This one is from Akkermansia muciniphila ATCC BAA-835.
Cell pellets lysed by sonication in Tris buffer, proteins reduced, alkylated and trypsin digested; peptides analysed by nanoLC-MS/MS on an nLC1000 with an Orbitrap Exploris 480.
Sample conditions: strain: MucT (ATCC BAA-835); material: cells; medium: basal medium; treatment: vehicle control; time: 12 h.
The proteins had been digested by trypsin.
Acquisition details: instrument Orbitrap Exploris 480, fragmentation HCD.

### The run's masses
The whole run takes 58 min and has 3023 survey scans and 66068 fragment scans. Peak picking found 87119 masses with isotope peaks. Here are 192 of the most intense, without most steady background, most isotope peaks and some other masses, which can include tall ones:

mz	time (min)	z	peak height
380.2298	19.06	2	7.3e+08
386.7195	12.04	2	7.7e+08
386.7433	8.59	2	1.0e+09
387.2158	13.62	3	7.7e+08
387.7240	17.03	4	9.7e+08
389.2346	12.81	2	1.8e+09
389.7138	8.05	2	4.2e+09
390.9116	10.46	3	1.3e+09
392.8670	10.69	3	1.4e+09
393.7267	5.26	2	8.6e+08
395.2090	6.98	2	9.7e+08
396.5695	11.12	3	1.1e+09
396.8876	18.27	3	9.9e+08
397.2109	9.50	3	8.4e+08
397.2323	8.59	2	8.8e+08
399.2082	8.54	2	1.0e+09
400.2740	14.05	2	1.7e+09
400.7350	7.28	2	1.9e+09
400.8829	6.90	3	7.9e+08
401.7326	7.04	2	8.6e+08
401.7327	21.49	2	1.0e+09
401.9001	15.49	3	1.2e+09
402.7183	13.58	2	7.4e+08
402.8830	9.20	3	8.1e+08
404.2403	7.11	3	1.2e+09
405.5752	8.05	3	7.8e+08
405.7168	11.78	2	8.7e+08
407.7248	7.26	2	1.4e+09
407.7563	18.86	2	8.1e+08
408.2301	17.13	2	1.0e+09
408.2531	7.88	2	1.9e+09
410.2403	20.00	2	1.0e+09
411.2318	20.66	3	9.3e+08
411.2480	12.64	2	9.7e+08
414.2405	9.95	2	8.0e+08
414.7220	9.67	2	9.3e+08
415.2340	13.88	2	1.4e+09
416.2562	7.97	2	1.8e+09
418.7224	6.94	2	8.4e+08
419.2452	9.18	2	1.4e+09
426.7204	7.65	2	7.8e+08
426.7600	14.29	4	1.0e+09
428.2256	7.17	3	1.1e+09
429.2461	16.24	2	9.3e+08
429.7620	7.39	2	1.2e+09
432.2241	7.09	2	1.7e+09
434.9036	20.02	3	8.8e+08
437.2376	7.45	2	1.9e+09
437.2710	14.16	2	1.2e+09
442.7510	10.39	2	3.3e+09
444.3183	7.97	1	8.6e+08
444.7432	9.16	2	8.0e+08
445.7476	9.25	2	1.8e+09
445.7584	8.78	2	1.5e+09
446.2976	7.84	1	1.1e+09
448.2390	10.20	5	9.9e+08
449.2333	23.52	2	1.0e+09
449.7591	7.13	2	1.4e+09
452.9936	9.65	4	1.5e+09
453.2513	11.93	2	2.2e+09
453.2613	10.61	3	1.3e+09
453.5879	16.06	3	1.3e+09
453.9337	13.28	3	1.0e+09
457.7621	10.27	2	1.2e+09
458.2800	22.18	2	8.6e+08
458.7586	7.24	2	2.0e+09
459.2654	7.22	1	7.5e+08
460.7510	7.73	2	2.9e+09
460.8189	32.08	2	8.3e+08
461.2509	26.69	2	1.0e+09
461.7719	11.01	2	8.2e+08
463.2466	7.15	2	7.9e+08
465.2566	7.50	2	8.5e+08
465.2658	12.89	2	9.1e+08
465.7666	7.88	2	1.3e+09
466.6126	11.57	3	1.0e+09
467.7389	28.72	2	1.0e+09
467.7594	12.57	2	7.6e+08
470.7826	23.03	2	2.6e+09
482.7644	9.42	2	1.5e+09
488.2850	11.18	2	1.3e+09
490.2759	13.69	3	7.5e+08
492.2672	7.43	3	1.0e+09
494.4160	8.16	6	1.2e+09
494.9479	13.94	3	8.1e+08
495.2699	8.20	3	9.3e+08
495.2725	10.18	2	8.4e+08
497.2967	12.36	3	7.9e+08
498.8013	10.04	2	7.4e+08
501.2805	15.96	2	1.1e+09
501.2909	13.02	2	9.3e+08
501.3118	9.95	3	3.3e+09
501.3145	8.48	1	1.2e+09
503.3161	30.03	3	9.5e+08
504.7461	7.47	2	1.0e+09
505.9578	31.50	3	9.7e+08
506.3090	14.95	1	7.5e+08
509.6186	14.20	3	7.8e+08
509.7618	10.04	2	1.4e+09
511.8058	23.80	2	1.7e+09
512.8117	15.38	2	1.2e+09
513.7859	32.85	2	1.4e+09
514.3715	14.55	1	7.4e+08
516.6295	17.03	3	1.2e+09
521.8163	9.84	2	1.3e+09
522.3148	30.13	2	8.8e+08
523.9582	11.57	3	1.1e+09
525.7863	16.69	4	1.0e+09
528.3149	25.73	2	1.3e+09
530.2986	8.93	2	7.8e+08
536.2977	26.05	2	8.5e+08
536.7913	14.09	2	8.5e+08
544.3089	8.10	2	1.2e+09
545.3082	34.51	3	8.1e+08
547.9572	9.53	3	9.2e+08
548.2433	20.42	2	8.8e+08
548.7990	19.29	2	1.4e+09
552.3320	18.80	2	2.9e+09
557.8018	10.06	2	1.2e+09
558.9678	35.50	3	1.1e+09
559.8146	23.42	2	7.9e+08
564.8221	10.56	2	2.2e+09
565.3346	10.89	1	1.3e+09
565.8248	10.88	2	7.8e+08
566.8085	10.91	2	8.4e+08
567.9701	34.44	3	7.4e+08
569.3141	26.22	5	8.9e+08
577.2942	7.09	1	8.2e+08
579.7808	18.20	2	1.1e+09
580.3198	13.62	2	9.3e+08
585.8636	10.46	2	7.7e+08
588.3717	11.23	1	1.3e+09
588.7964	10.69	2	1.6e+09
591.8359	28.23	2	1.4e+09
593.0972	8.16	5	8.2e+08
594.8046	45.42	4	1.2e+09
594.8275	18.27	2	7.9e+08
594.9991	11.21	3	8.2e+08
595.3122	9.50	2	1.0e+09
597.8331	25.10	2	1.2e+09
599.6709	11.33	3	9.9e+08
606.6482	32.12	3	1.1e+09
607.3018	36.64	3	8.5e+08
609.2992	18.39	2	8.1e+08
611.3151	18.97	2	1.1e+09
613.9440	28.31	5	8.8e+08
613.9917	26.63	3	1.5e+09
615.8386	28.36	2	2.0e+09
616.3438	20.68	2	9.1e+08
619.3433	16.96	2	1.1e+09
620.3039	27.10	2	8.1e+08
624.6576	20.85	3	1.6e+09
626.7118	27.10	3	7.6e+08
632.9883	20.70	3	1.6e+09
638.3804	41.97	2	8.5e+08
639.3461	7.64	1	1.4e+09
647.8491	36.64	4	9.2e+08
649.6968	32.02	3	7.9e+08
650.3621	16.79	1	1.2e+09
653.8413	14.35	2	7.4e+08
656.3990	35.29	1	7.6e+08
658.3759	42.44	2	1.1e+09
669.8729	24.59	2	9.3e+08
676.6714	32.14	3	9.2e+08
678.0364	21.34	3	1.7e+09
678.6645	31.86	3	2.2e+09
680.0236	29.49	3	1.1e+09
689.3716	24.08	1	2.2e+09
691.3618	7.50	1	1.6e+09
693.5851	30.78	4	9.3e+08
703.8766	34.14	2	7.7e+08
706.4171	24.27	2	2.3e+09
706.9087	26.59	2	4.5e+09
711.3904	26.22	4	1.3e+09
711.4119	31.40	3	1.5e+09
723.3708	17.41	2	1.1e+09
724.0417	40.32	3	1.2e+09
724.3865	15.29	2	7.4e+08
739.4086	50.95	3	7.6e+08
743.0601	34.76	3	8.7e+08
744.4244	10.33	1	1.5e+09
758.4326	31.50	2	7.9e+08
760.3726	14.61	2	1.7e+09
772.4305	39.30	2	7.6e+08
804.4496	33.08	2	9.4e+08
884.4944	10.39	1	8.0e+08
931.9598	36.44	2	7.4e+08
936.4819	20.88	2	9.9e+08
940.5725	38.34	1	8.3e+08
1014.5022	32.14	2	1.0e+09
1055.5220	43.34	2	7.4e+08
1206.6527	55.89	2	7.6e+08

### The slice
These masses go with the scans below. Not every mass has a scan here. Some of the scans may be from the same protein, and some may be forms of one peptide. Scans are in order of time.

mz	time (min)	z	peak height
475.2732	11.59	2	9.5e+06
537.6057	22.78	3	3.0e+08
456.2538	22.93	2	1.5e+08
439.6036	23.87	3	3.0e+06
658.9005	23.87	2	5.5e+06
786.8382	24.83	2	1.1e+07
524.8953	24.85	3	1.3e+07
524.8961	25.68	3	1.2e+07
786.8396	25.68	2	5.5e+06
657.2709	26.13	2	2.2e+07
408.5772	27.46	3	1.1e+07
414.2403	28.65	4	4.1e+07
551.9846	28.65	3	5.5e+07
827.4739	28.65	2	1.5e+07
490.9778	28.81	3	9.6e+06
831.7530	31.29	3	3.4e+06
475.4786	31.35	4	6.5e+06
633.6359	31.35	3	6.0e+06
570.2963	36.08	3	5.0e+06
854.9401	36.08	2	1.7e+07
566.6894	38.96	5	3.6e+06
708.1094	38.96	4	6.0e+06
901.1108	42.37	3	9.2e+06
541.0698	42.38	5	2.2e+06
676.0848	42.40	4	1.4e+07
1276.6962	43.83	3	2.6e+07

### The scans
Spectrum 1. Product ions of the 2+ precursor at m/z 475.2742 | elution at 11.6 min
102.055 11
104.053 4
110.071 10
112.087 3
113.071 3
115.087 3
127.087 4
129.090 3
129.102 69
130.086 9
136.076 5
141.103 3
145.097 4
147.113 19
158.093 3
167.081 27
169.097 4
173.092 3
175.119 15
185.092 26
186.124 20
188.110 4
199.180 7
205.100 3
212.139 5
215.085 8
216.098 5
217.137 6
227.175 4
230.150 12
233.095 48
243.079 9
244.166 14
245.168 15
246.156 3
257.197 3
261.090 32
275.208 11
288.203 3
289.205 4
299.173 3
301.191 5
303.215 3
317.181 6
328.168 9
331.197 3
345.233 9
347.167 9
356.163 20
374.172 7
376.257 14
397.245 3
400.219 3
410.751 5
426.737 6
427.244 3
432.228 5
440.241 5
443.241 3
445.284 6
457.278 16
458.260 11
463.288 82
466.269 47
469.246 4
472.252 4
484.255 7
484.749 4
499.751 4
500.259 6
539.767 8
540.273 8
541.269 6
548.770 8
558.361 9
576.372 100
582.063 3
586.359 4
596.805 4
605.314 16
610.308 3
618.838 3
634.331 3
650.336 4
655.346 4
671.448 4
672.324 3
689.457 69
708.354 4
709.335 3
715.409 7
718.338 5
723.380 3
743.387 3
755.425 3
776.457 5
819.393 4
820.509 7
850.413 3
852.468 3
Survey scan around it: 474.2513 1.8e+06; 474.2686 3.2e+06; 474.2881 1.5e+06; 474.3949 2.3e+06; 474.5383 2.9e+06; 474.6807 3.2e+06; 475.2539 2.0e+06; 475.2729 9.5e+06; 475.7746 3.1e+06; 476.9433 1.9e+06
Assigned peaks:
147.113 y1 +K
275.208 y2 +K
376.257 y3 +T
463.288 y4 +S
576.372 y5 +L
689.457 y6 +I
345.233 y6^2
410.751 y7^2 +M
261.090 b2 +EM
374.172 b3 +I
129.102 y1-18
130.086 y1-17
257.197 y2-18
558.361 y5-18
671.448 y6-18
243.079 b2-18
356.163 b3-18
469.246 b4-18
102.055 a1
233.095 a2
466.269 precursor-18^2
199.180 int IL-28
212.139 int TK-18
227.175 int IL
230.150 int TK
299.173 int STK-18
317.181 int STK
104.053 imm. M
Likeliest peptide: EMILSTKK (secure, 99%)
Protein: Pyruvate, phosphate dikinase (Amuc_1974, B2UNS1)

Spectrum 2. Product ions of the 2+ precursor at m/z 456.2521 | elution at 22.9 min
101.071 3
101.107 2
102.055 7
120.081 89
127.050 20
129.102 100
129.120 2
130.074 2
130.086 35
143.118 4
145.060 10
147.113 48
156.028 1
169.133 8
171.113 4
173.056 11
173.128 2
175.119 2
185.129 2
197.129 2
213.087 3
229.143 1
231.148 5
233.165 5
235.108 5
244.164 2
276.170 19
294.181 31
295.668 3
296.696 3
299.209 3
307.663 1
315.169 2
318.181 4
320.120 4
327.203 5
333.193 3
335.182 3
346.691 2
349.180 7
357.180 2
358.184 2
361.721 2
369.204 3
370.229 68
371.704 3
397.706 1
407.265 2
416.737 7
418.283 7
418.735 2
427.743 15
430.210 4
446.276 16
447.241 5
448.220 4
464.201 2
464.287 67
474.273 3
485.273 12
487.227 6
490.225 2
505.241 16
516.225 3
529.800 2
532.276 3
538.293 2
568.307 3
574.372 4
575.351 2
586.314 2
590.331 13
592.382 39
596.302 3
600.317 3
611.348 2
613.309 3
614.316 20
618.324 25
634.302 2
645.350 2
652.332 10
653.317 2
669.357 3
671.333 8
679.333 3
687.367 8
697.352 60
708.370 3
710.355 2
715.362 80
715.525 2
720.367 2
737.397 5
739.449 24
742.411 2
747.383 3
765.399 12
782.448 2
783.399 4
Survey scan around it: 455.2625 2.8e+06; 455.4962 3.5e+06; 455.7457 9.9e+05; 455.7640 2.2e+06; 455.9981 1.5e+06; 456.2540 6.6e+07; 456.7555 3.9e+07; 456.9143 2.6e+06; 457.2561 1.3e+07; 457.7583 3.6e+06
Assigned peaks:
147.113 y1 +K
294.181 y2 +F
407.265 y3 +I
464.287 y4 +G
592.382 y5 +K
296.696 y5^2
739.449 y6 +F
370.229 y6^2
427.743 y7^2 +D
173.056 b2 +GD
320.120 b3 +F
448.220 b4 +K
505.241 b5 +G
618.324 b6 +I
765.399 b7 +F
129.102 y1-18
130.086 y1-17
276.170 y2-18
446.276 y4-18
575.351 y5-17
418.735 y7-18^2
430.210 b4-18
487.227 b5-18
600.317 b6-18
747.383 b7-18
145.060 a2
590.331 a6
737.397 a7
143.118 int GI-28
171.113 int GI
299.209 int KGI
318.181 int GIF
333.193 int FKG
101.107 imm. K
120.081 imm. F
Likeliest peptide: GDFKGIFK (secure, 99%)
Protein: Pyruvate, phosphate dikinase (Amuc_1974, B2UNS1)

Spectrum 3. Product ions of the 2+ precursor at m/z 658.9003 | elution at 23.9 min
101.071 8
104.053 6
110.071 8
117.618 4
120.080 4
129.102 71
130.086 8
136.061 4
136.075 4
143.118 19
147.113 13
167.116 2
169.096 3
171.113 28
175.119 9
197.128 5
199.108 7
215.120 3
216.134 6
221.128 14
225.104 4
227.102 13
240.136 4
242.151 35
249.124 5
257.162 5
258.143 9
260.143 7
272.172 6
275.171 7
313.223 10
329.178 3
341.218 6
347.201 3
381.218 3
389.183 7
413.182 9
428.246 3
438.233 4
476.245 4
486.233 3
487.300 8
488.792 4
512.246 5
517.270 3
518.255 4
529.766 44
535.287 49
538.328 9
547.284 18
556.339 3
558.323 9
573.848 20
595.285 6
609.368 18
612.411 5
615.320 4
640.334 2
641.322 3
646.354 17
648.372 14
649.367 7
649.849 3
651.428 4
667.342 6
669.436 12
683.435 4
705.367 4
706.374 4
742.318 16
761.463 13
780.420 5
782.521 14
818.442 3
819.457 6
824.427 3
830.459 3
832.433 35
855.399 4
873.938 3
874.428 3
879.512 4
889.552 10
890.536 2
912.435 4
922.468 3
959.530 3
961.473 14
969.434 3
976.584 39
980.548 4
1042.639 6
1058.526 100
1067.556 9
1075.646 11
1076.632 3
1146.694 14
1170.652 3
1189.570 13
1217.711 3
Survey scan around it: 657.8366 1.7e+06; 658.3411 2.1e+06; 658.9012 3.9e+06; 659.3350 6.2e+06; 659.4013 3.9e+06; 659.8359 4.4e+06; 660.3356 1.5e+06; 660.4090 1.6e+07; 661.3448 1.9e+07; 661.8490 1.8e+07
Assigned peaks:
147.113 y1 +K
275.171 y2 +Q
438.233 y3 +Y
535.287 y4 +P
648.372 y5 +L
761.463 y6 +L
889.552 y7 +K
976.584 y8 +S
488.792 y8^2
1075.646 y9 +V
538.328 y9^2
1146.694 y10 +A
573.848 y10^2
1217.711 y11 +A
609.368 y11^2
171.113 b2 +VA
242.151 b3 +A
341.218 b4 +V
428.246 b5 +S
556.339 b6 +K
669.436 b7 +L
782.521 b8 +L
1042.639 b10 +PY
129.102 y1-18
130.086 y1-17
257.162 y2-18
258.143 y2-17
518.255 y4-17
651.428 b7-18
143.118 a2
313.223 a4
389.183 int PYQ
101.071 imm. Q
136.075 imm. Y
Likeliest peptide: VAAVSKLLPYQK (secure, 99%)
Protein: Pyruvate, phosphate dikinase (Amuc_1974, B2UNS1)
Further peaks fit a co-eluting peptide: KMPEWVAETAR [z=2] - y1 175.119, b2 260.143, y4 476.245, y5 547.284, y6 646.354, y7 832.433, y8 961.473, y9 1058.526, y10 1189.570

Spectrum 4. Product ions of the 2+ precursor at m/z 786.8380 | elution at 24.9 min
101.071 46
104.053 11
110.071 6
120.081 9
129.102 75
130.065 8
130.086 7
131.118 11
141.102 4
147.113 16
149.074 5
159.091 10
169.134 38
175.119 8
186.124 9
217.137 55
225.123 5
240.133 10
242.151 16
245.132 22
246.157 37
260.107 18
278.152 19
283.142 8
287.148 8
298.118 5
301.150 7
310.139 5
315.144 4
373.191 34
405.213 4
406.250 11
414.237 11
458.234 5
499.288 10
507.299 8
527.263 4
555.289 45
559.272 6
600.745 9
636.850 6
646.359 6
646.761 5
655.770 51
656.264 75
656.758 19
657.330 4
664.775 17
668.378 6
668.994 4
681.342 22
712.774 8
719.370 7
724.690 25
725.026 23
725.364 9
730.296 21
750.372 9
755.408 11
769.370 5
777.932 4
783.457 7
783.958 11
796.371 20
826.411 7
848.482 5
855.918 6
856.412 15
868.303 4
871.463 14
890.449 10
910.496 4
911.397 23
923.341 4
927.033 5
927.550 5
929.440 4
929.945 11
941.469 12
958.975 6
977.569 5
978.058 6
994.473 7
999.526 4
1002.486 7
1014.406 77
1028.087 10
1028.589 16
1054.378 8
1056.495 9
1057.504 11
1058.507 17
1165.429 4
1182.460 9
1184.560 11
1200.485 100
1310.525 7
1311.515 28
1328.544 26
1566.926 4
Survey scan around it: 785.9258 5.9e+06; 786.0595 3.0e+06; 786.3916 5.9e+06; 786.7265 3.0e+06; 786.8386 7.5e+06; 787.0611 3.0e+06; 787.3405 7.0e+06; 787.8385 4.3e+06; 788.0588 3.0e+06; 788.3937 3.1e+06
Assigned peaks:
147.113 y1 +K
278.152 y2 +M
406.250 y3 +K
507.299 y4 +T
681.342 y5 +C(pam)
796.371 y6 +D
911.397 y7 +D
1014.406 y8 +C
1200.485 y9 +W
600.745 y9^2
1328.544 y10 +Q
664.775 y10^2
730.296 y11^2 +M
245.132 b2 +LM
373.191 b3 +Q
559.272 b4 +W
129.102 y1-18
130.086 y1-17
1310.525 y10-18
1311.515 y10-17
655.770 y10-18^2
656.264 y10-17^2
217.137 a2
260.107 int MQ
287.148 int QW-28
315.144 int QW
101.071 imm. Q
104.053 imm. M
159.091 imm. W
Likeliest peptide: LMQWCDDC(pam)TKMK (probable, 90%)
Protein: Pyruvate, phosphate dikinase (Amuc_1974, B2UNS1)

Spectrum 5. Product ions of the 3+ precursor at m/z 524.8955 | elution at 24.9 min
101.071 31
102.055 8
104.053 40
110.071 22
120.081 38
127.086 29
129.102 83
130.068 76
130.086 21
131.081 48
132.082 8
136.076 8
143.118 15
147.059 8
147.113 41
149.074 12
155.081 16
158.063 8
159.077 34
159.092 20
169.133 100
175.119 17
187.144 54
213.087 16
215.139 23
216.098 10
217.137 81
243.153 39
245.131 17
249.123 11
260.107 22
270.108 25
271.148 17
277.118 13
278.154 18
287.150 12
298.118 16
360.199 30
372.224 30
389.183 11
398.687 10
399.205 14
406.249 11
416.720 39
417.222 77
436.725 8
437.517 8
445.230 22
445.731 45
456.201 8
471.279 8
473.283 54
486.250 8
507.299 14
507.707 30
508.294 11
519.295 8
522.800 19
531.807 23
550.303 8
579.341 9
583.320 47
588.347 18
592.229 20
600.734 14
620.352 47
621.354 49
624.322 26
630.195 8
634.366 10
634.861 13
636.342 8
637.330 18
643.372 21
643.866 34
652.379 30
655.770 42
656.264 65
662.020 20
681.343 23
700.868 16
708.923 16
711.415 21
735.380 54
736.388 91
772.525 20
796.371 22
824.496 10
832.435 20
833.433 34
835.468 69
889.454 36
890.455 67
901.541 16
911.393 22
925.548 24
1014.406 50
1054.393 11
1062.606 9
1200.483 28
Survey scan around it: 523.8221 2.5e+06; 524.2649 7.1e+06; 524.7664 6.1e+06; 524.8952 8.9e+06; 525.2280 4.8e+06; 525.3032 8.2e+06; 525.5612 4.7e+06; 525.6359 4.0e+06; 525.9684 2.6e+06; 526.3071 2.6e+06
Same neutral mass as scan 4, in a different charge state and at about the same time. Recurring here: that scan's y2, y3, y4, y5, y6, y7, y8 and y9.
Assigned peaks:
147.113 y1 +K
278.154 y2 +M
406.249 y3 +K
507.299 y4 +T
681.343 y5 +C(pam)
796.371 y6 +D
398.687 y6^2
911.393 y7 +D
456.201 y7^2
1014.406 y8 +C
507.707 y8^2
1200.483 y9 +W
245.131 b2 +LM
129.102 y1-18
130.086 y1-17
592.229 y9-17^2
655.770 y10-18^2
656.264 y10-17^2
217.137 a2
101.071 imm. Q
104.053 imm. M
159.092 imm. W
Likeliest peptide: LMQWCDDC(pam)TKMK (probable, 90%)
Protein: Pyruvate, phosphate dikinase (Amuc_1974, B2UNS1)

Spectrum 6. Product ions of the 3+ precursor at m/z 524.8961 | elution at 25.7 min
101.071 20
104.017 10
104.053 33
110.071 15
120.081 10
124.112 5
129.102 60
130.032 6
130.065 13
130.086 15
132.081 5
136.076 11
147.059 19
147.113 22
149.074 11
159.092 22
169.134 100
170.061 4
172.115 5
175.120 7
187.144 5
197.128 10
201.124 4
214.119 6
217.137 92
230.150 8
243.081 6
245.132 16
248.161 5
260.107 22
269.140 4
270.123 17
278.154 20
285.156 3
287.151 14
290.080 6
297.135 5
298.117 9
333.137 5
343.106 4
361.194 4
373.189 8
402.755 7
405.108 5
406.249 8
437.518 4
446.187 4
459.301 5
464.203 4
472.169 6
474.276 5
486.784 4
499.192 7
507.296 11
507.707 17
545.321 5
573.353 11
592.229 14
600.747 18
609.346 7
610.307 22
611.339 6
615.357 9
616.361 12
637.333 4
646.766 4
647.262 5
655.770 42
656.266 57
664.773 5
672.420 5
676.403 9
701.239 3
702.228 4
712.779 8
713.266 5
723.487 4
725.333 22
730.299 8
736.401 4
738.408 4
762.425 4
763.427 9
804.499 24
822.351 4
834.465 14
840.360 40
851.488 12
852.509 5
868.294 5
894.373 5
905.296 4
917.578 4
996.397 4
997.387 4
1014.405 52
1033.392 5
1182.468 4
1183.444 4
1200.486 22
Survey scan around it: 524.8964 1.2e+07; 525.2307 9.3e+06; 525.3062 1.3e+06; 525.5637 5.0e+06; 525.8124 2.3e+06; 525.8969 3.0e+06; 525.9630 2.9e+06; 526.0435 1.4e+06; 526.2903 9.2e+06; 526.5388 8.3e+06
Same precursor as scan 5. A modification may sit on another residue here, which would move the fragments between the two sites. The peaks in common include that scan's b2, y1, y2, y3, y4, y8, y8^2 and y9.
Assigned peaks:
147.113 y1 +K
278.154 y2 +M
406.249 y3 +K
507.296 y4 +T
610.307 y5 +C
725.333 y6 +D
840.360 y7 +D
1014.405 y8 +C(pam)
507.707 y8^2
1200.486 y9 +W
600.747 y9^2
664.773 y10^2 +Q
730.299 y11^2 +M
245.132 b2 +LM
373.189 b3 +Q
129.102 y1-18
130.086 y1-17
822.351 y7-18
996.397 y8-18
997.387 y8-17
499.192 y8-17^2
1182.468 y9-18
592.229 y9-17^2
655.770 y10-18^2
656.266 y10-17^2
217.137 a2
230.150 int TK
260.107 int MQ
290.080 int C(pam)D
361.194 int TKM
405.108 int C(pam)DD
446.187 int MQW
464.203 int CTKM
101.071 imm. Q
104.053 imm. M
159.092 imm. W
Likeliest peptide: LMQWC(pam)DDCTKMK (probable, 90%)
Protein: Pyruvate, phosphate dikinase (Amuc_1974, B2UNS1)

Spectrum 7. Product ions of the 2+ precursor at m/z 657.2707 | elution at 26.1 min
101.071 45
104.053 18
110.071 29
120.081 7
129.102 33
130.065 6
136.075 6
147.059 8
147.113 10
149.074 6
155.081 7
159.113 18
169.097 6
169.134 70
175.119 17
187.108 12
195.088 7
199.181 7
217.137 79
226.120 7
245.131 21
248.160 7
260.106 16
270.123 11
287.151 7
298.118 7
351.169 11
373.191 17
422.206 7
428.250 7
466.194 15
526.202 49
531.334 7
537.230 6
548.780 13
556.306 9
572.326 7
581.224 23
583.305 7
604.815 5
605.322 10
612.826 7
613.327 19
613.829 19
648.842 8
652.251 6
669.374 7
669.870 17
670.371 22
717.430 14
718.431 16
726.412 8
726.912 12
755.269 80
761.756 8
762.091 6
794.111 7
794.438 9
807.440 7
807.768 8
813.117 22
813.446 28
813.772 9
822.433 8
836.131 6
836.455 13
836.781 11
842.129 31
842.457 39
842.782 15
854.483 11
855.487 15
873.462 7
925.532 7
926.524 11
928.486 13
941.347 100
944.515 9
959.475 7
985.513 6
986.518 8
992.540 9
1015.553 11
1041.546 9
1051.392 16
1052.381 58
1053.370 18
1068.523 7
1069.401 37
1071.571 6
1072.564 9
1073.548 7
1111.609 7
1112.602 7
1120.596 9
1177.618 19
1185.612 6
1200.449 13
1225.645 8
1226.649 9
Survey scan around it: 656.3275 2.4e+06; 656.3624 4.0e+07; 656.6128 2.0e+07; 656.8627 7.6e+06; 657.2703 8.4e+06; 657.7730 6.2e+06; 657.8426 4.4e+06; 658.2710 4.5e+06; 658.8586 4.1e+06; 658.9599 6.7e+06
Relative to scan 4, the neutral mass is about 259.13 Da lighter. The peaks in common include that scan's b2, b3 and y1. Moved by the same mass: scan 4's y4 to 248.160 (y2 here), y8 to 755.269 (y6 here), y9 to 941.347 (y7 here), y10 to 1069.401 (y8 here).
Assigned peaks:
147.113 y1 +K
248.160 y2 +T
351.169 y3 +C
466.194 y4 +D
581.224 y5 +D
755.269 y6 +C(pam)
941.347 y7 +W
1069.401 y8 +Q
1200.449 y9 +M
245.131 b2 +LM
373.191 b3 +Q
129.102 y1-18
1051.392 y8-18
1052.381 y8-17
526.202 y8-18^2
217.137 a2
101.071 imm. Q
104.053 imm. M
Likeliest peptide: LMQWC(pam)DDCTK (favoured, 75%); anything else (outside chance, 25%)
Protein: Pyruvate, phosphate dikinase (Amuc_1974, B2UNS1), if the peptide is right

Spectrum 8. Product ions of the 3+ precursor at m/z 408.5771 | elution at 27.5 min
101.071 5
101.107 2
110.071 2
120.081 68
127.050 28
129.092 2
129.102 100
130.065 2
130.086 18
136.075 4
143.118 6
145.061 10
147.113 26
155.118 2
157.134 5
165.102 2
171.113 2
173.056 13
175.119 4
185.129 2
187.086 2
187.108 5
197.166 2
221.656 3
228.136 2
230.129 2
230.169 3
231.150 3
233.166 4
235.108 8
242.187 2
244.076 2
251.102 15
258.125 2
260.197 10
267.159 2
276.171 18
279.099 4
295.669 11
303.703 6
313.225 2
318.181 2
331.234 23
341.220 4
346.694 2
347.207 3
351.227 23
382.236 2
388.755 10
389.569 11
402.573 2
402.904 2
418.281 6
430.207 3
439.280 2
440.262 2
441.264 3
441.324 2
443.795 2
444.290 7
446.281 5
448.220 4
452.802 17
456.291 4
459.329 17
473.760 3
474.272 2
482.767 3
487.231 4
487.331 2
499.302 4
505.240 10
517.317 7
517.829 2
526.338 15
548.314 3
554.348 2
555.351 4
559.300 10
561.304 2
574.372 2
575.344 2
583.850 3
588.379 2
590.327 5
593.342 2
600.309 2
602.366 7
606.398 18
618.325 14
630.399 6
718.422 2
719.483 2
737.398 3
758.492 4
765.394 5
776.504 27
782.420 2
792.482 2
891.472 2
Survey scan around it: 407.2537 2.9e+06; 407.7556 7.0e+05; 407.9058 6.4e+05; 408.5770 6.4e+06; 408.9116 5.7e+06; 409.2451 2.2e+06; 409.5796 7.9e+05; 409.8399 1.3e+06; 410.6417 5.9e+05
Compared with scan 2, this peptide measures about 312.22 Da heavier. Shared peaks include scan 2's b2, b4, b5, b6, b7 and y1. Moved by the same mass, divided by the ion's charge: scan 2's y2 to 606.398 (y5 here), y3 to 719.483 (y6 here), y4 to 776.504 (y7 here), y5^2 to 452.802 (y8^2 here), y6^2 to 526.338 (y9^2 here).
Assigned peaks:
147.113 y1 +K
260.197 y2 +L
331.234 y3 +A
459.329 y4 +K
230.169 y4^2
606.398 y5 +F
303.703 y5^2
719.483 y6 +I
776.504 y7 +G
388.755 y7^2
452.802 y8^2 +K
526.338 y9^2 +F
351.227 y9^3
583.850 y10^2 +D
389.569 y10^3
173.056 b2 +GD
448.220 b4 +FK
505.240 b5 +G
618.325 b6 +I
765.394 b7 +F
482.767 b9^2 +KA
129.102 y1-18
130.086 y1-17
242.187 y2-18
313.225 y3-18
221.656 y4-17^2
444.290 y8-17^2
517.829 y9-17^2
430.207 b4-18
487.231 b5-18
600.309 b6-18
473.760 b9-18^2
145.061 a2
590.327 a6
737.398 a7
402.573 precursor-18^3
402.904 precursor-17^3
143.118 int GI-28
157.134 int AL-28
171.113 int GI
185.129 int AL
276.171 int FK
318.181 int GIF
347.207 int FKA
101.107 imm. K
120.081 imm. F
Likeliest peptide: GDFKGIFKALK (secure, 99%)
Protein: Pyruvate, phosphate dikinase (Amuc_1974, B2UNS1)

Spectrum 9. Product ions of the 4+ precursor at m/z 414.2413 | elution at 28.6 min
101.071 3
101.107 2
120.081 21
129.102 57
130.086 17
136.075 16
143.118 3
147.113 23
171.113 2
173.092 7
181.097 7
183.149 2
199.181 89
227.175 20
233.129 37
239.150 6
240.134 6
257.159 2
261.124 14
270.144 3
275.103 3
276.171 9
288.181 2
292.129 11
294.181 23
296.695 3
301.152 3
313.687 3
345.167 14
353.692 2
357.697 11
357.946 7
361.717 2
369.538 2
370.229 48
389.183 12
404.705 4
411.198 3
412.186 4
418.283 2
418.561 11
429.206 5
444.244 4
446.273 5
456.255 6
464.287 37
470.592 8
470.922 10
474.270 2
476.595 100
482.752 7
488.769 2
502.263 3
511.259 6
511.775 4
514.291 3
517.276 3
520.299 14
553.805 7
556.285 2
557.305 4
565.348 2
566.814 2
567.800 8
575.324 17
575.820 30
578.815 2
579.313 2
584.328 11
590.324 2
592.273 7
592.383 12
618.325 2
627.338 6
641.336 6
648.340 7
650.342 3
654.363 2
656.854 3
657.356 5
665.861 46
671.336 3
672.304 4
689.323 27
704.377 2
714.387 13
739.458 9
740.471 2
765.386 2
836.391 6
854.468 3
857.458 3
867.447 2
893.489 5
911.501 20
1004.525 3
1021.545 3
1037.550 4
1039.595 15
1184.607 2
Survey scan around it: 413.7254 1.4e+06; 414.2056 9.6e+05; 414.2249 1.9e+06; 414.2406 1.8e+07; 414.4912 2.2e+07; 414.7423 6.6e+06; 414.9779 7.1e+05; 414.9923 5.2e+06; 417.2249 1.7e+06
Compared with scan 2, the neutral mass is about 742.45 Da heavier. The peaks in common include that scan's y1, y2, y4, y5, y5^2, y6 and y6^2.
Assigned peaks:
147.113 y1 +K
294.181 y2 +F
464.287 y4 +GI
592.383 y5 +K
296.695 y5^2
739.458 y6 +F
370.229 y6^2
854.468 y7 +D
911.501 y8 +G
456.255 y8^2
1039.595 y9 +K
520.299 y9^2
584.328 y10^2 +Q
665.861 y11^2 +Y
444.244 y11^3
714.387 y12^2 +P
476.595 y12^3
357.697 y12^4
514.291 y13^3 +L
227.175 b2 +LL
129.102 y1-18
130.086 y1-17
276.171 y2-18
446.273 y4-18
288.181 y5-17^2
361.717 y6-17^2
893.489 y8-18
575.324 y10-18^2
575.820 y10-17^2
656.854 y11-18^2
657.356 y11-17^2
199.181 a2
143.118 int GI-28
171.113 int GI
233.129 int PY-28
257.159 int QK
261.124 int PY
292.129 int YQ
301.152 int KGD
389.183 int PYQ
502.263 int LPYQ
517.276 int PYQK
689.323 int PYQKGD
101.071 imm. Q
101.107 imm. K
120.081 imm. F
136.075 imm. Y
357.946 y12^4 iso1
Likeliest peptide: LLPYQKGDFKGIFK (secure, 99%)
Protein: Pyruvate, phosphate dikinase (Amuc_1974, B2UNS1)

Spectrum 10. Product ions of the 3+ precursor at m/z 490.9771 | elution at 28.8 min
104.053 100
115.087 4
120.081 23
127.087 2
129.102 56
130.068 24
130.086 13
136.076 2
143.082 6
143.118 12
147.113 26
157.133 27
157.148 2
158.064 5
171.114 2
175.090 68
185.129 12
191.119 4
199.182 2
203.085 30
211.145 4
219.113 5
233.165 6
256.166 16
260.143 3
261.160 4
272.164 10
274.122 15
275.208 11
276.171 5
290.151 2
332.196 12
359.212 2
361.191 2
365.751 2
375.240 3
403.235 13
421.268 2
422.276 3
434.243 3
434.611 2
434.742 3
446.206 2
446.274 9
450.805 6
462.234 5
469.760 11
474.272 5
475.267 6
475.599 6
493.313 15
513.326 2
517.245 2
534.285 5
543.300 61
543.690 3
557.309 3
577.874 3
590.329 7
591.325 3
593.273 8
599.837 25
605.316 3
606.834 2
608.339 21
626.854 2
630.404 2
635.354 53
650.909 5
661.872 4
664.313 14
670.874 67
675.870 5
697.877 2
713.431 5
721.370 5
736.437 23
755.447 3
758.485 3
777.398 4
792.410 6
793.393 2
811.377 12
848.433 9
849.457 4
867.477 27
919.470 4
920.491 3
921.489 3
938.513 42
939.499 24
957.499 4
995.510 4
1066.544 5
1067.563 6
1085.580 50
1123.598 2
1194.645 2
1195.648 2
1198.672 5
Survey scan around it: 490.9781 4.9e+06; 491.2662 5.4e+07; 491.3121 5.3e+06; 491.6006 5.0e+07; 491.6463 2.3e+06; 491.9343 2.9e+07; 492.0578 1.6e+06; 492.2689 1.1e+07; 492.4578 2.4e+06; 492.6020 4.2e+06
Assigned peaks:
272.164 y5^2
713.431 y7 +GL
421.268 y8^2 +K
650.909 y12^2
171.114 b2 +GI
446.274 b4 +FK
630.404 b6 +AL
758.485 b7 +K
513.326 b10^2 +GLP
143.118 a2
120.081 imm. F
Likeliest peptide: GIFKALKGLPGTIR (probable, 90%)
Protein: Pyruvate, phosphate dikinase (Amuc_1974, B2UNS1)
Further peaks fit a co-eluting peptide: MAAIFAMKDAFKK [z=3] - y1 147.113, b2 203.085, b3 274.122, y2 275.208, y3 422.276, y4 493.313, y5 608.339, y6 736.437, y7 867.477, y8 938.513, y9 1085.580, y10 1198.672

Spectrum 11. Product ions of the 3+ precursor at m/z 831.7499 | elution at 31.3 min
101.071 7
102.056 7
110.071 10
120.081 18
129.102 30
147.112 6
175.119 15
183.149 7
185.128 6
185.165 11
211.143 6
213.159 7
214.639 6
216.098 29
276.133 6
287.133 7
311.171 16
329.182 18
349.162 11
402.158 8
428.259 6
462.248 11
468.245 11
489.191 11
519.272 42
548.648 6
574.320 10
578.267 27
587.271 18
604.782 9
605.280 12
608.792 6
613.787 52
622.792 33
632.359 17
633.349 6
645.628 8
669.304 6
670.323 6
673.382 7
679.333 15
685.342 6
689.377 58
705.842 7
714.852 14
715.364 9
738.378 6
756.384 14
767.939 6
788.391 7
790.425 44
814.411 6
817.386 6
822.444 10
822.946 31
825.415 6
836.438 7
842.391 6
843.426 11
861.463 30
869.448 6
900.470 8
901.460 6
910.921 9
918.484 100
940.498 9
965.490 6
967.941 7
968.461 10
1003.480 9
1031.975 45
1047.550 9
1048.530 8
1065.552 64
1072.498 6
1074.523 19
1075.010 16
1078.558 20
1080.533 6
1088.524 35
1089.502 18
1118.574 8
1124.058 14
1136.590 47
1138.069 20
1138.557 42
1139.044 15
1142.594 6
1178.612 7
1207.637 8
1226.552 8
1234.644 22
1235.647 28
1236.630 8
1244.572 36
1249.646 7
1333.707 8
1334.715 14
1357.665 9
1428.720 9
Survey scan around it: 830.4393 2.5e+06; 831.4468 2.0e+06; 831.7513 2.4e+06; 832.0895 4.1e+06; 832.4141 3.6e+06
Assigned peaks:
175.119 y1 +R
349.162 y2 +C(pam)
462.248 y3 +L
519.272 y4 +G
632.359 y5 +I
689.377 y6 +G
790.425 y7 +T
861.463 y8 +A
918.484 y9 +G
1065.552 y10 +F
1136.590 y11 +A
216.098 b2 +TN
287.133 b3 +A
402.158 b4 +D
489.191 b5 +S
842.391 b8 +PKQ
1072.498 b10 +TE
587.271 b11^2 +T
1244.572 b12 +A
622.792 b12^2
1357.665 b13 +I
679.333 b13^2
1428.720 b14 +A
714.852 b14^2
788.391 b15^2 +F
900.470 y9-18
901.460 y9-17
1047.550 y10-18
1048.530 y10-17
1118.574 y11-18
578.267 b11-18^2
1226.552 b12-18
613.787 b12-18^2
670.323 b13-18^2
705.842 b14-18^2
843.426 b17-18^2
814.411 a8
185.128 int AI
276.133 int AFG
329.182 int TGIG
101.071 imm. Q
102.056 imm. E
120.081 imm. F
Likeliest peptide: TNADSPKQTETAIAFGATGIGLC(pam)R (favoured, 75%); anything else (outside chance, 25%)
Protein: Pyruvate, phosphate dikinase (Amuc_1974, B2UNS1), if the peptide is right

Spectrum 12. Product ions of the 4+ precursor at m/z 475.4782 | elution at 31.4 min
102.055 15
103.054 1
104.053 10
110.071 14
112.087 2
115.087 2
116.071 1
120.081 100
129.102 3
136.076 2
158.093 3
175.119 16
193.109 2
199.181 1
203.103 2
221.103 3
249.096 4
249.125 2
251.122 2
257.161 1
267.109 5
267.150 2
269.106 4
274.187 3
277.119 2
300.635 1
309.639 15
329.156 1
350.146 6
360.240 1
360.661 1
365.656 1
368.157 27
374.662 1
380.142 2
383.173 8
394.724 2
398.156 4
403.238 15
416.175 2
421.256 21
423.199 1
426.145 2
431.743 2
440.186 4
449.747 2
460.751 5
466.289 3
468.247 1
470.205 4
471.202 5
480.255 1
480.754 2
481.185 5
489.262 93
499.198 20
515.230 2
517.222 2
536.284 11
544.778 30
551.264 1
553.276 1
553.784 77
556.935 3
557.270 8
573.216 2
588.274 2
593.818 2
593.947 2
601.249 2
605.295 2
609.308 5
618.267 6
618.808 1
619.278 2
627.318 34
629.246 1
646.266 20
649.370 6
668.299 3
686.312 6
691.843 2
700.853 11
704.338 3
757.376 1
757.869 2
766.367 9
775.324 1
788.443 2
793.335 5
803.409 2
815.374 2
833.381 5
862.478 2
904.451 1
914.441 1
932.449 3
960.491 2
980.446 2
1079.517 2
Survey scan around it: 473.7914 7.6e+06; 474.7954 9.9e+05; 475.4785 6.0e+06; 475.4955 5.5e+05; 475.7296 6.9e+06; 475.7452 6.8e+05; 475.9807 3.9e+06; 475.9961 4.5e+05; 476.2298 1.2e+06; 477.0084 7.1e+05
Assigned peaks:
175.119 y1 +R
274.187 y2 +V
421.256 y3 +F
536.284 y4 +D
649.370 y5 +I
403.238 y6^2 +R
460.751 y7^2 +D
489.262 y8^2 +G
553.784 y9^2 +E
627.318 y10^2 +F
700.853 y11^2 +F
766.367 y12^2 +M
556.935 y13^3 +H
368.157 b3 +TEH
499.198 b4 +M
646.266 b5 +F
793.335 b6 +F
158.093 y1-17
257.161 y2-17
788.443 y6-17
394.724 y6-17^2
960.491 y8-17
480.255 y8-18^2
480.754 y8-17^2
544.778 y9-18^2
618.808 y10-17^2
691.843 y11-18^2
350.146 b3-18
481.185 b4-18
775.324 b6-18
203.103 a2
471.202 a4
618.267 a5
249.096 int EH-18
249.125 int FE-28
267.109 int EH
269.106 int HM
277.119 int FE
329.156 int GDR
416.175 int HMF
102.055 imm. E
104.053 imm. M
110.071 imm. H
112.087 imm. R-17
120.081 imm. F
Likeliest peptide: TEHMFFEGDRIDFVR (secure, 99%)
Protein: Pyruvate, phosphate dikinase (Amuc_1974, B2UNS1)

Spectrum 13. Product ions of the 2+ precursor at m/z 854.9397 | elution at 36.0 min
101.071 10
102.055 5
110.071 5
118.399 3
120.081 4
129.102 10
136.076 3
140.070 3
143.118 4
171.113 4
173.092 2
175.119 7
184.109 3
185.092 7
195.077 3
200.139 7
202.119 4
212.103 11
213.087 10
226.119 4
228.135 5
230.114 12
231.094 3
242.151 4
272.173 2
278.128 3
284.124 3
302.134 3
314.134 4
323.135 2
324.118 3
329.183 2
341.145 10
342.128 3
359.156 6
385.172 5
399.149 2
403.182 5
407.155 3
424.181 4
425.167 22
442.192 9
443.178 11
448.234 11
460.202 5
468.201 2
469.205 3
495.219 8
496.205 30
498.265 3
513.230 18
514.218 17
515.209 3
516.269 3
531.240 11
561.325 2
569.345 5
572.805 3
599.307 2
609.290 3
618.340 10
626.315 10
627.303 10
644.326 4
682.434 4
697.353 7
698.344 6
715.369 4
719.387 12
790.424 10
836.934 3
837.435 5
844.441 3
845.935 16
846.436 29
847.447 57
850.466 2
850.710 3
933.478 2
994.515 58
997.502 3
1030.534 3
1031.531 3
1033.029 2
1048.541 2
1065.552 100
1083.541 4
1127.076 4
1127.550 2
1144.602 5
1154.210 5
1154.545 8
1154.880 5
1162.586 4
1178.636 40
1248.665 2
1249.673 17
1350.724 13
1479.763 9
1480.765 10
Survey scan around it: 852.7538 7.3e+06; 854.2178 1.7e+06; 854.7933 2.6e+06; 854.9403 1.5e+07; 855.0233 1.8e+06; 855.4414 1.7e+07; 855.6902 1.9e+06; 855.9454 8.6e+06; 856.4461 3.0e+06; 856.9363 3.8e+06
Assigned peaks:
175.119 y1 +R
278.128 y2 +C
448.234 y4 +GL
618.340 y6 +GI
719.387 y7 +T
790.424 y8 +A
847.447 y9 +G
994.515 y10 +F
1065.552 y11 +A
1178.636 y12 +I
1249.673 y13 +A
1350.724 y14 +T
1479.763 y15 +E
230.114 b2 +QT
359.156 b3 +E
460.202 b4 +T
531.240 b5 +A
644.326 b6 +I
715.369 b7 +A
212.103 b2-18
213.087 b2-17
341.145 b3-18
342.128 b3-17
442.192 b4-18
443.178 b4-17
513.230 b5-18
514.218 b5-17
626.315 b6-18
627.303 b6-17
697.353 b7-18
101.071 a1
202.119 a2
845.935 precursor-18^2
143.118 int GI-28
171.113 int GI
173.092 int TA
228.135 int GIG
284.124 int ETA-18
302.134 int ETA
329.183 int TGIG
403.182 int TETA
102.055 imm. E
120.081 imm. F
846.436 precursor-18^2 iso1
1480.765 y15 iso1
Likeliest peptide: QTETAIAFGATGIGLCR (secure, 99%)
Protein: Pyruvate, phosphate dikinase (Amuc_1974, B2UNS1)

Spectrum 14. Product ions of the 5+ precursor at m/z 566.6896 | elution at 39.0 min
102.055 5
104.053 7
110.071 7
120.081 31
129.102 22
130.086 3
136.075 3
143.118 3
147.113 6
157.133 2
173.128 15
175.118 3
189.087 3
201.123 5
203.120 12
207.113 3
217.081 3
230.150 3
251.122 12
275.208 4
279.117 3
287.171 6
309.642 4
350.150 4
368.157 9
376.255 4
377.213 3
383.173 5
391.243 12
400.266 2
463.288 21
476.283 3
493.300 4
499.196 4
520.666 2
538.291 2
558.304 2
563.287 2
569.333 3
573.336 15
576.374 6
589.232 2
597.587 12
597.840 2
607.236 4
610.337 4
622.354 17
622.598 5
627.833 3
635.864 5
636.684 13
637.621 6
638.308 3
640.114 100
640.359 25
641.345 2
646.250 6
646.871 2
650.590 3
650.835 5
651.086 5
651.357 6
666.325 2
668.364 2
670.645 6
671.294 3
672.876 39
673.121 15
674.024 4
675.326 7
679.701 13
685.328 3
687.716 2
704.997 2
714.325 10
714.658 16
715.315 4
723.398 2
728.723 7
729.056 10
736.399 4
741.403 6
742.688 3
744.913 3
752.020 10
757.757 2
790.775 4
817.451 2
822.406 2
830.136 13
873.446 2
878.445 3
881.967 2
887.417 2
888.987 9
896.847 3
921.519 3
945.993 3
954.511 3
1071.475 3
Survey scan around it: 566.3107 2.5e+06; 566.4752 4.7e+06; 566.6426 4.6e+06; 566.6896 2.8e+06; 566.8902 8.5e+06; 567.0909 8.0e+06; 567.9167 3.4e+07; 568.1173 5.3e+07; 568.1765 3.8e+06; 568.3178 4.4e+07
Relative to scan 1, the neutral mass is about 1879.88 Da heavier. Shared peaks include scan 1's y1, y2, y3, y4 and y5.
Assigned peaks:
147.113 y1 +K
275.208 y2 +K
376.255 y3 +T
463.288 y4 +S
576.374 y5 +L
636.684 y16^3
679.701 y17^3 +E
728.723 y18^3 +F
520.666 y21^5 +HMF
368.157 b3 +TEH
499.196 b4 +M
670.645 b16^3
714.325 b17^3 +M
752.020 b18^3 +I
129.102 y1-18
130.086 y1-17
350.150 b3-18
563.287 precursor-17^5
102.055 imm. E
104.053 imm. M
110.071 imm. H
120.081 imm. F
714.658 b17^3 iso1
729.056 y18^3 iso1
Likeliest peptide: TEHMFFEGDRIDFVREMILSTKK (secure, 99%)
Protein: Pyruvate, phosphate dikinase (Amuc_1974, B2UNS1)

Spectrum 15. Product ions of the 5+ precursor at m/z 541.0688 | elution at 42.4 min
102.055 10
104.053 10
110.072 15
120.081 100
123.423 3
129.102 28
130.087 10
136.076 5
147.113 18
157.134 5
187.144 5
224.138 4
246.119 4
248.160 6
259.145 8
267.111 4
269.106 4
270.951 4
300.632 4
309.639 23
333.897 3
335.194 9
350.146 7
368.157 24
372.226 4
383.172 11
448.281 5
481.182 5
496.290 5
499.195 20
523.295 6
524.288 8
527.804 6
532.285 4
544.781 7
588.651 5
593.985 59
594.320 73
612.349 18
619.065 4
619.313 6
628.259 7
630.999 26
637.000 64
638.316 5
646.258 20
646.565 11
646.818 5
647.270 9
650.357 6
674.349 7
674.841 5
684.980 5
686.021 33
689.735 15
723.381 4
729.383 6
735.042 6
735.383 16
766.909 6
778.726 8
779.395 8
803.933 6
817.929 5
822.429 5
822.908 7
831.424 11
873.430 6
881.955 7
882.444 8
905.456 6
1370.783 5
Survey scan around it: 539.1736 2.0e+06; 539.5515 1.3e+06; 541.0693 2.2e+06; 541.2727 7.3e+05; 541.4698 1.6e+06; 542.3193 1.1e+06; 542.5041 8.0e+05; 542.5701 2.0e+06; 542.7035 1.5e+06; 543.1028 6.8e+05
Against scan 14, this peptide measures about 128.10 Da lighter. The peaks in common include that scan's b3, b4 and y1. Shifted by that mass, divided by the ion's charge: scan 14's y5 to 448.281 (y4 here), y16^3 to 593.985 (y15^3 here), y17^3 to 637.000 (y16^3 here), y18^3 to 686.021 (y17^3 here).
Assigned peaks:
147.113 y1 +K
248.160 y2 +T
335.194 y3 +S
448.281 y4 +L
612.349 y10^2
593.985 y15^3
637.000 y16^3 +E
686.021 y17^3 +F
735.042 y18^3 +F
778.726 y19^3 +M
368.157 b3 +TEH
499.195 b4 +M
646.258 b5 +F
129.102 y1-18
130.087 y1-17
881.955 y15-17^2
350.146 b3-18
481.182 b4-18
628.259 b5-18
267.111 int EH
269.106 int HM
532.285 int RIDF
102.055 imm. E
104.053 imm. M
110.072 imm. H
120.081 imm. F
594.320 y15^3 iso1
Likeliest peptide: TEHMFFEGDRIDFVREMILSTK (probable, 90%)
Protein: Pyruvate, phosphate dikinase (Amuc_1974, B2UNS1)

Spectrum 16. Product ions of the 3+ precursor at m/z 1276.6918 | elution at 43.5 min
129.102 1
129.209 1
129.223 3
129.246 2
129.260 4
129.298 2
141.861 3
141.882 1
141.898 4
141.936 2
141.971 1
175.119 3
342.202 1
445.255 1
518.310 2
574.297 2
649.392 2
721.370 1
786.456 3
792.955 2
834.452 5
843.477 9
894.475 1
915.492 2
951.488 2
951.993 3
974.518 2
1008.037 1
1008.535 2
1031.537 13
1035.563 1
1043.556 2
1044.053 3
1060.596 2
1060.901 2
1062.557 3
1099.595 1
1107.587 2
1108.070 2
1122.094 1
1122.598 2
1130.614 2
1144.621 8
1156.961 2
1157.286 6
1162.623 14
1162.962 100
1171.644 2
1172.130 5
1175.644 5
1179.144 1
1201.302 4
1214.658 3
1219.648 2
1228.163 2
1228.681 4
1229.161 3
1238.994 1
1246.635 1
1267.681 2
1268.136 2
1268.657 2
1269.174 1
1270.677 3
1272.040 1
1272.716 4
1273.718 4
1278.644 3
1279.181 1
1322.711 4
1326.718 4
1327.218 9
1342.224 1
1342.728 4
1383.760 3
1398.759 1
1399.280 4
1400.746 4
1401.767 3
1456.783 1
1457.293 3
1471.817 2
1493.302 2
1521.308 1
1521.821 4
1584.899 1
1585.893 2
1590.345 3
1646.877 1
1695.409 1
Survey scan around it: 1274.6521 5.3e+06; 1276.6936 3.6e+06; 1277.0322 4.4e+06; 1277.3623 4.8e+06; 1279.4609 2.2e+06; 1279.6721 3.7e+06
Assigned peaks:
175.119 y1 +R
518.310 y4 +VIM
843.477 y7 +PVE
974.518 y8 +M
1031.537 y9 +G
1144.621 y10 +I
1471.817 y13 +AQK
1584.899 y14 +L
792.955 y14^2
1035.563 y18^2
1327.218 y23^2
1383.760 y24^2 +L
1457.293 y25^2 +F
1521.821 y26^2 +E
1590.345 y27^2 +H
1646.877 y28^2 +L
1695.409 y29^2 +P
1162.962 y30^3 +P
1201.302 y31^3 +D
1238.994 y32^3 +L
342.202 b3 +LLD
649.392 b6 +PPL
786.456 b7 +H
915.492 b8 +E
1062.557 b9 +F
1175.644 b10 +L
1272.716 b11 +P
1400.746 b12 +Q
1008.535 b17^2
1122.598 b19^2 +LD
1179.144 b20^2 +L
1214.658 b21^2 +A
1342.728 b23^2 +QK
1399.280 b24^2 +I
1493.302 b26^2 +GM
1270.677 precursor-18^3
445.255 int PPLH
574.297 int PPLHE
721.370 int PPLHEF
1273.718 b11 iso1
1585.893 y14 iso1
Likeliest peptide: LLDPPLHEFLPQTKEQQ(deam)LDLAQKIGMPVEVIMR (uncertain, 45%); LLDPPLHEFLPQTKEQ(deam)QLDLAQKIGMPVEVIMR (outside chance, 35%); LLDPPLHEFLPQTKEQQLDLAQ(deam)KIGMPVEVIMR (outside chance, 10%); LLDPPLHEFLPQ(deam)TKEQQLDLAQKIGMPVEVIMR (outside chance, 5%)
Protein: Pyruvate, phosphate dikinase (Amuc_1974, B2UNS1)

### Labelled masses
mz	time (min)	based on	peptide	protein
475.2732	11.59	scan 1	EMILSTKK	Pyruvate, phosphate dikinase (B2UNS1)
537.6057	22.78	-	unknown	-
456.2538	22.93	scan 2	GDFKGIFK	Pyruvate, phosphate dikinase (B2UNS1)
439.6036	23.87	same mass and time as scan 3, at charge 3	VAAVSKLLPYQK	Pyruvate, phosphate dikinase (B2UNS1)
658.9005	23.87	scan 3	VAAVSKLLPYQK	Pyruvate, phosphate dikinase (B2UNS1)
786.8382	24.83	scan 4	LMQWCDDC(pam)TKMK	Pyruvate, phosphate dikinase (B2UNS1)
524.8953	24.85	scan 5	LMQWCDDC(pam)TKMK	Pyruvate, phosphate dikinase (B2UNS1)
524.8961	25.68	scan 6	LMQWC(pam)DDCTKMK	Pyruvate, phosphate dikinase (B2UNS1)
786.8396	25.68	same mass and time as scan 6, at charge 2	LMQWC(pam)DDCTKMK	Pyruvate, phosphate dikinase (B2UNS1)
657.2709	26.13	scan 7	LMQWC(pam)DDCTK (uncertain)	Pyruvate, phosphate dikinase (B2UNS1), if the peptide is right
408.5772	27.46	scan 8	GDFKGIFKALK	Pyruvate, phosphate dikinase (B2UNS1)
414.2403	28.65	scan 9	LLPYQKGDFKGIFK	Pyruvate, phosphate dikinase (B2UNS1)
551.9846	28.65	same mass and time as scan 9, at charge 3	LLPYQKGDFKGIFK	Pyruvate, phosphate dikinase (B2UNS1)
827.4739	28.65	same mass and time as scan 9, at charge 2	LLPYQKGDFKGIFK	Pyruvate, phosphate dikinase (B2UNS1)
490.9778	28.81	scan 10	GIFKALKGLPGTIR	Pyruvate, phosphate dikinase (B2UNS1)
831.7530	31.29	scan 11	TNADSPKQTETAIAFGATGIGLC(pam)R (uncertain)	Pyruvate, phosphate dikinase (B2UNS1), if the peptide is right
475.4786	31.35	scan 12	TEHMFFEGDRIDFVR	Pyruvate, phosphate dikinase (B2UNS1)
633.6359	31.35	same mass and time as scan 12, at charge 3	TEHMFFEGDRIDFVR	Pyruvate, phosphate dikinase (B2UNS1)
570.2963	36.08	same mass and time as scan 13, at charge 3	QTETAIAFGATGIGLCR	Pyruvate, phosphate dikinase (B2UNS1)
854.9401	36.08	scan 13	QTETAIAFGATGIGLCR	Pyruvate, phosphate dikinase (B2UNS1)
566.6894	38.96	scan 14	TEHMFFEGDRIDFVREMILSTKK	Pyruvate, phosphate dikinase (B2UNS1)
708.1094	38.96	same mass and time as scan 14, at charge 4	TEHMFFEGDRIDFVREMILSTKK	Pyruvate, phosphate dikinase (B2UNS1)
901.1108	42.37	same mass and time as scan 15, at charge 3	TEHMFFEGDRIDFVREMILSTK	Pyruvate, phosphate dikinase (B2UNS1)
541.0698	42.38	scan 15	TEHMFFEGDRIDFVREMILSTK	Pyruvate, phosphate dikinase (B2UNS1)
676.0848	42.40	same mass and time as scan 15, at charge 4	TEHMFFEGDRIDFVREMILSTK	Pyruvate, phosphate dikinase (B2UNS1)
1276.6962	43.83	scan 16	LLDPPLHEFLPQTKEQQ(deam)LDLAQKIGMPVEVIMR (site uncertain)	Pyruvate, phosphate dikinase (B2UNS1)

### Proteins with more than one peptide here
- Scans 1, 2, 3, 4, 5, 6, 8, 9, 10, 12, 13, 14, 15 and 16: 12 peptides of Pyruvate, phosphate dikinase (Amuc_1974, B2UNS1). These scans cover residues 564-575, 585-624 and 628-690 of its 914 residues. Scans 7 and 11 may belong here too.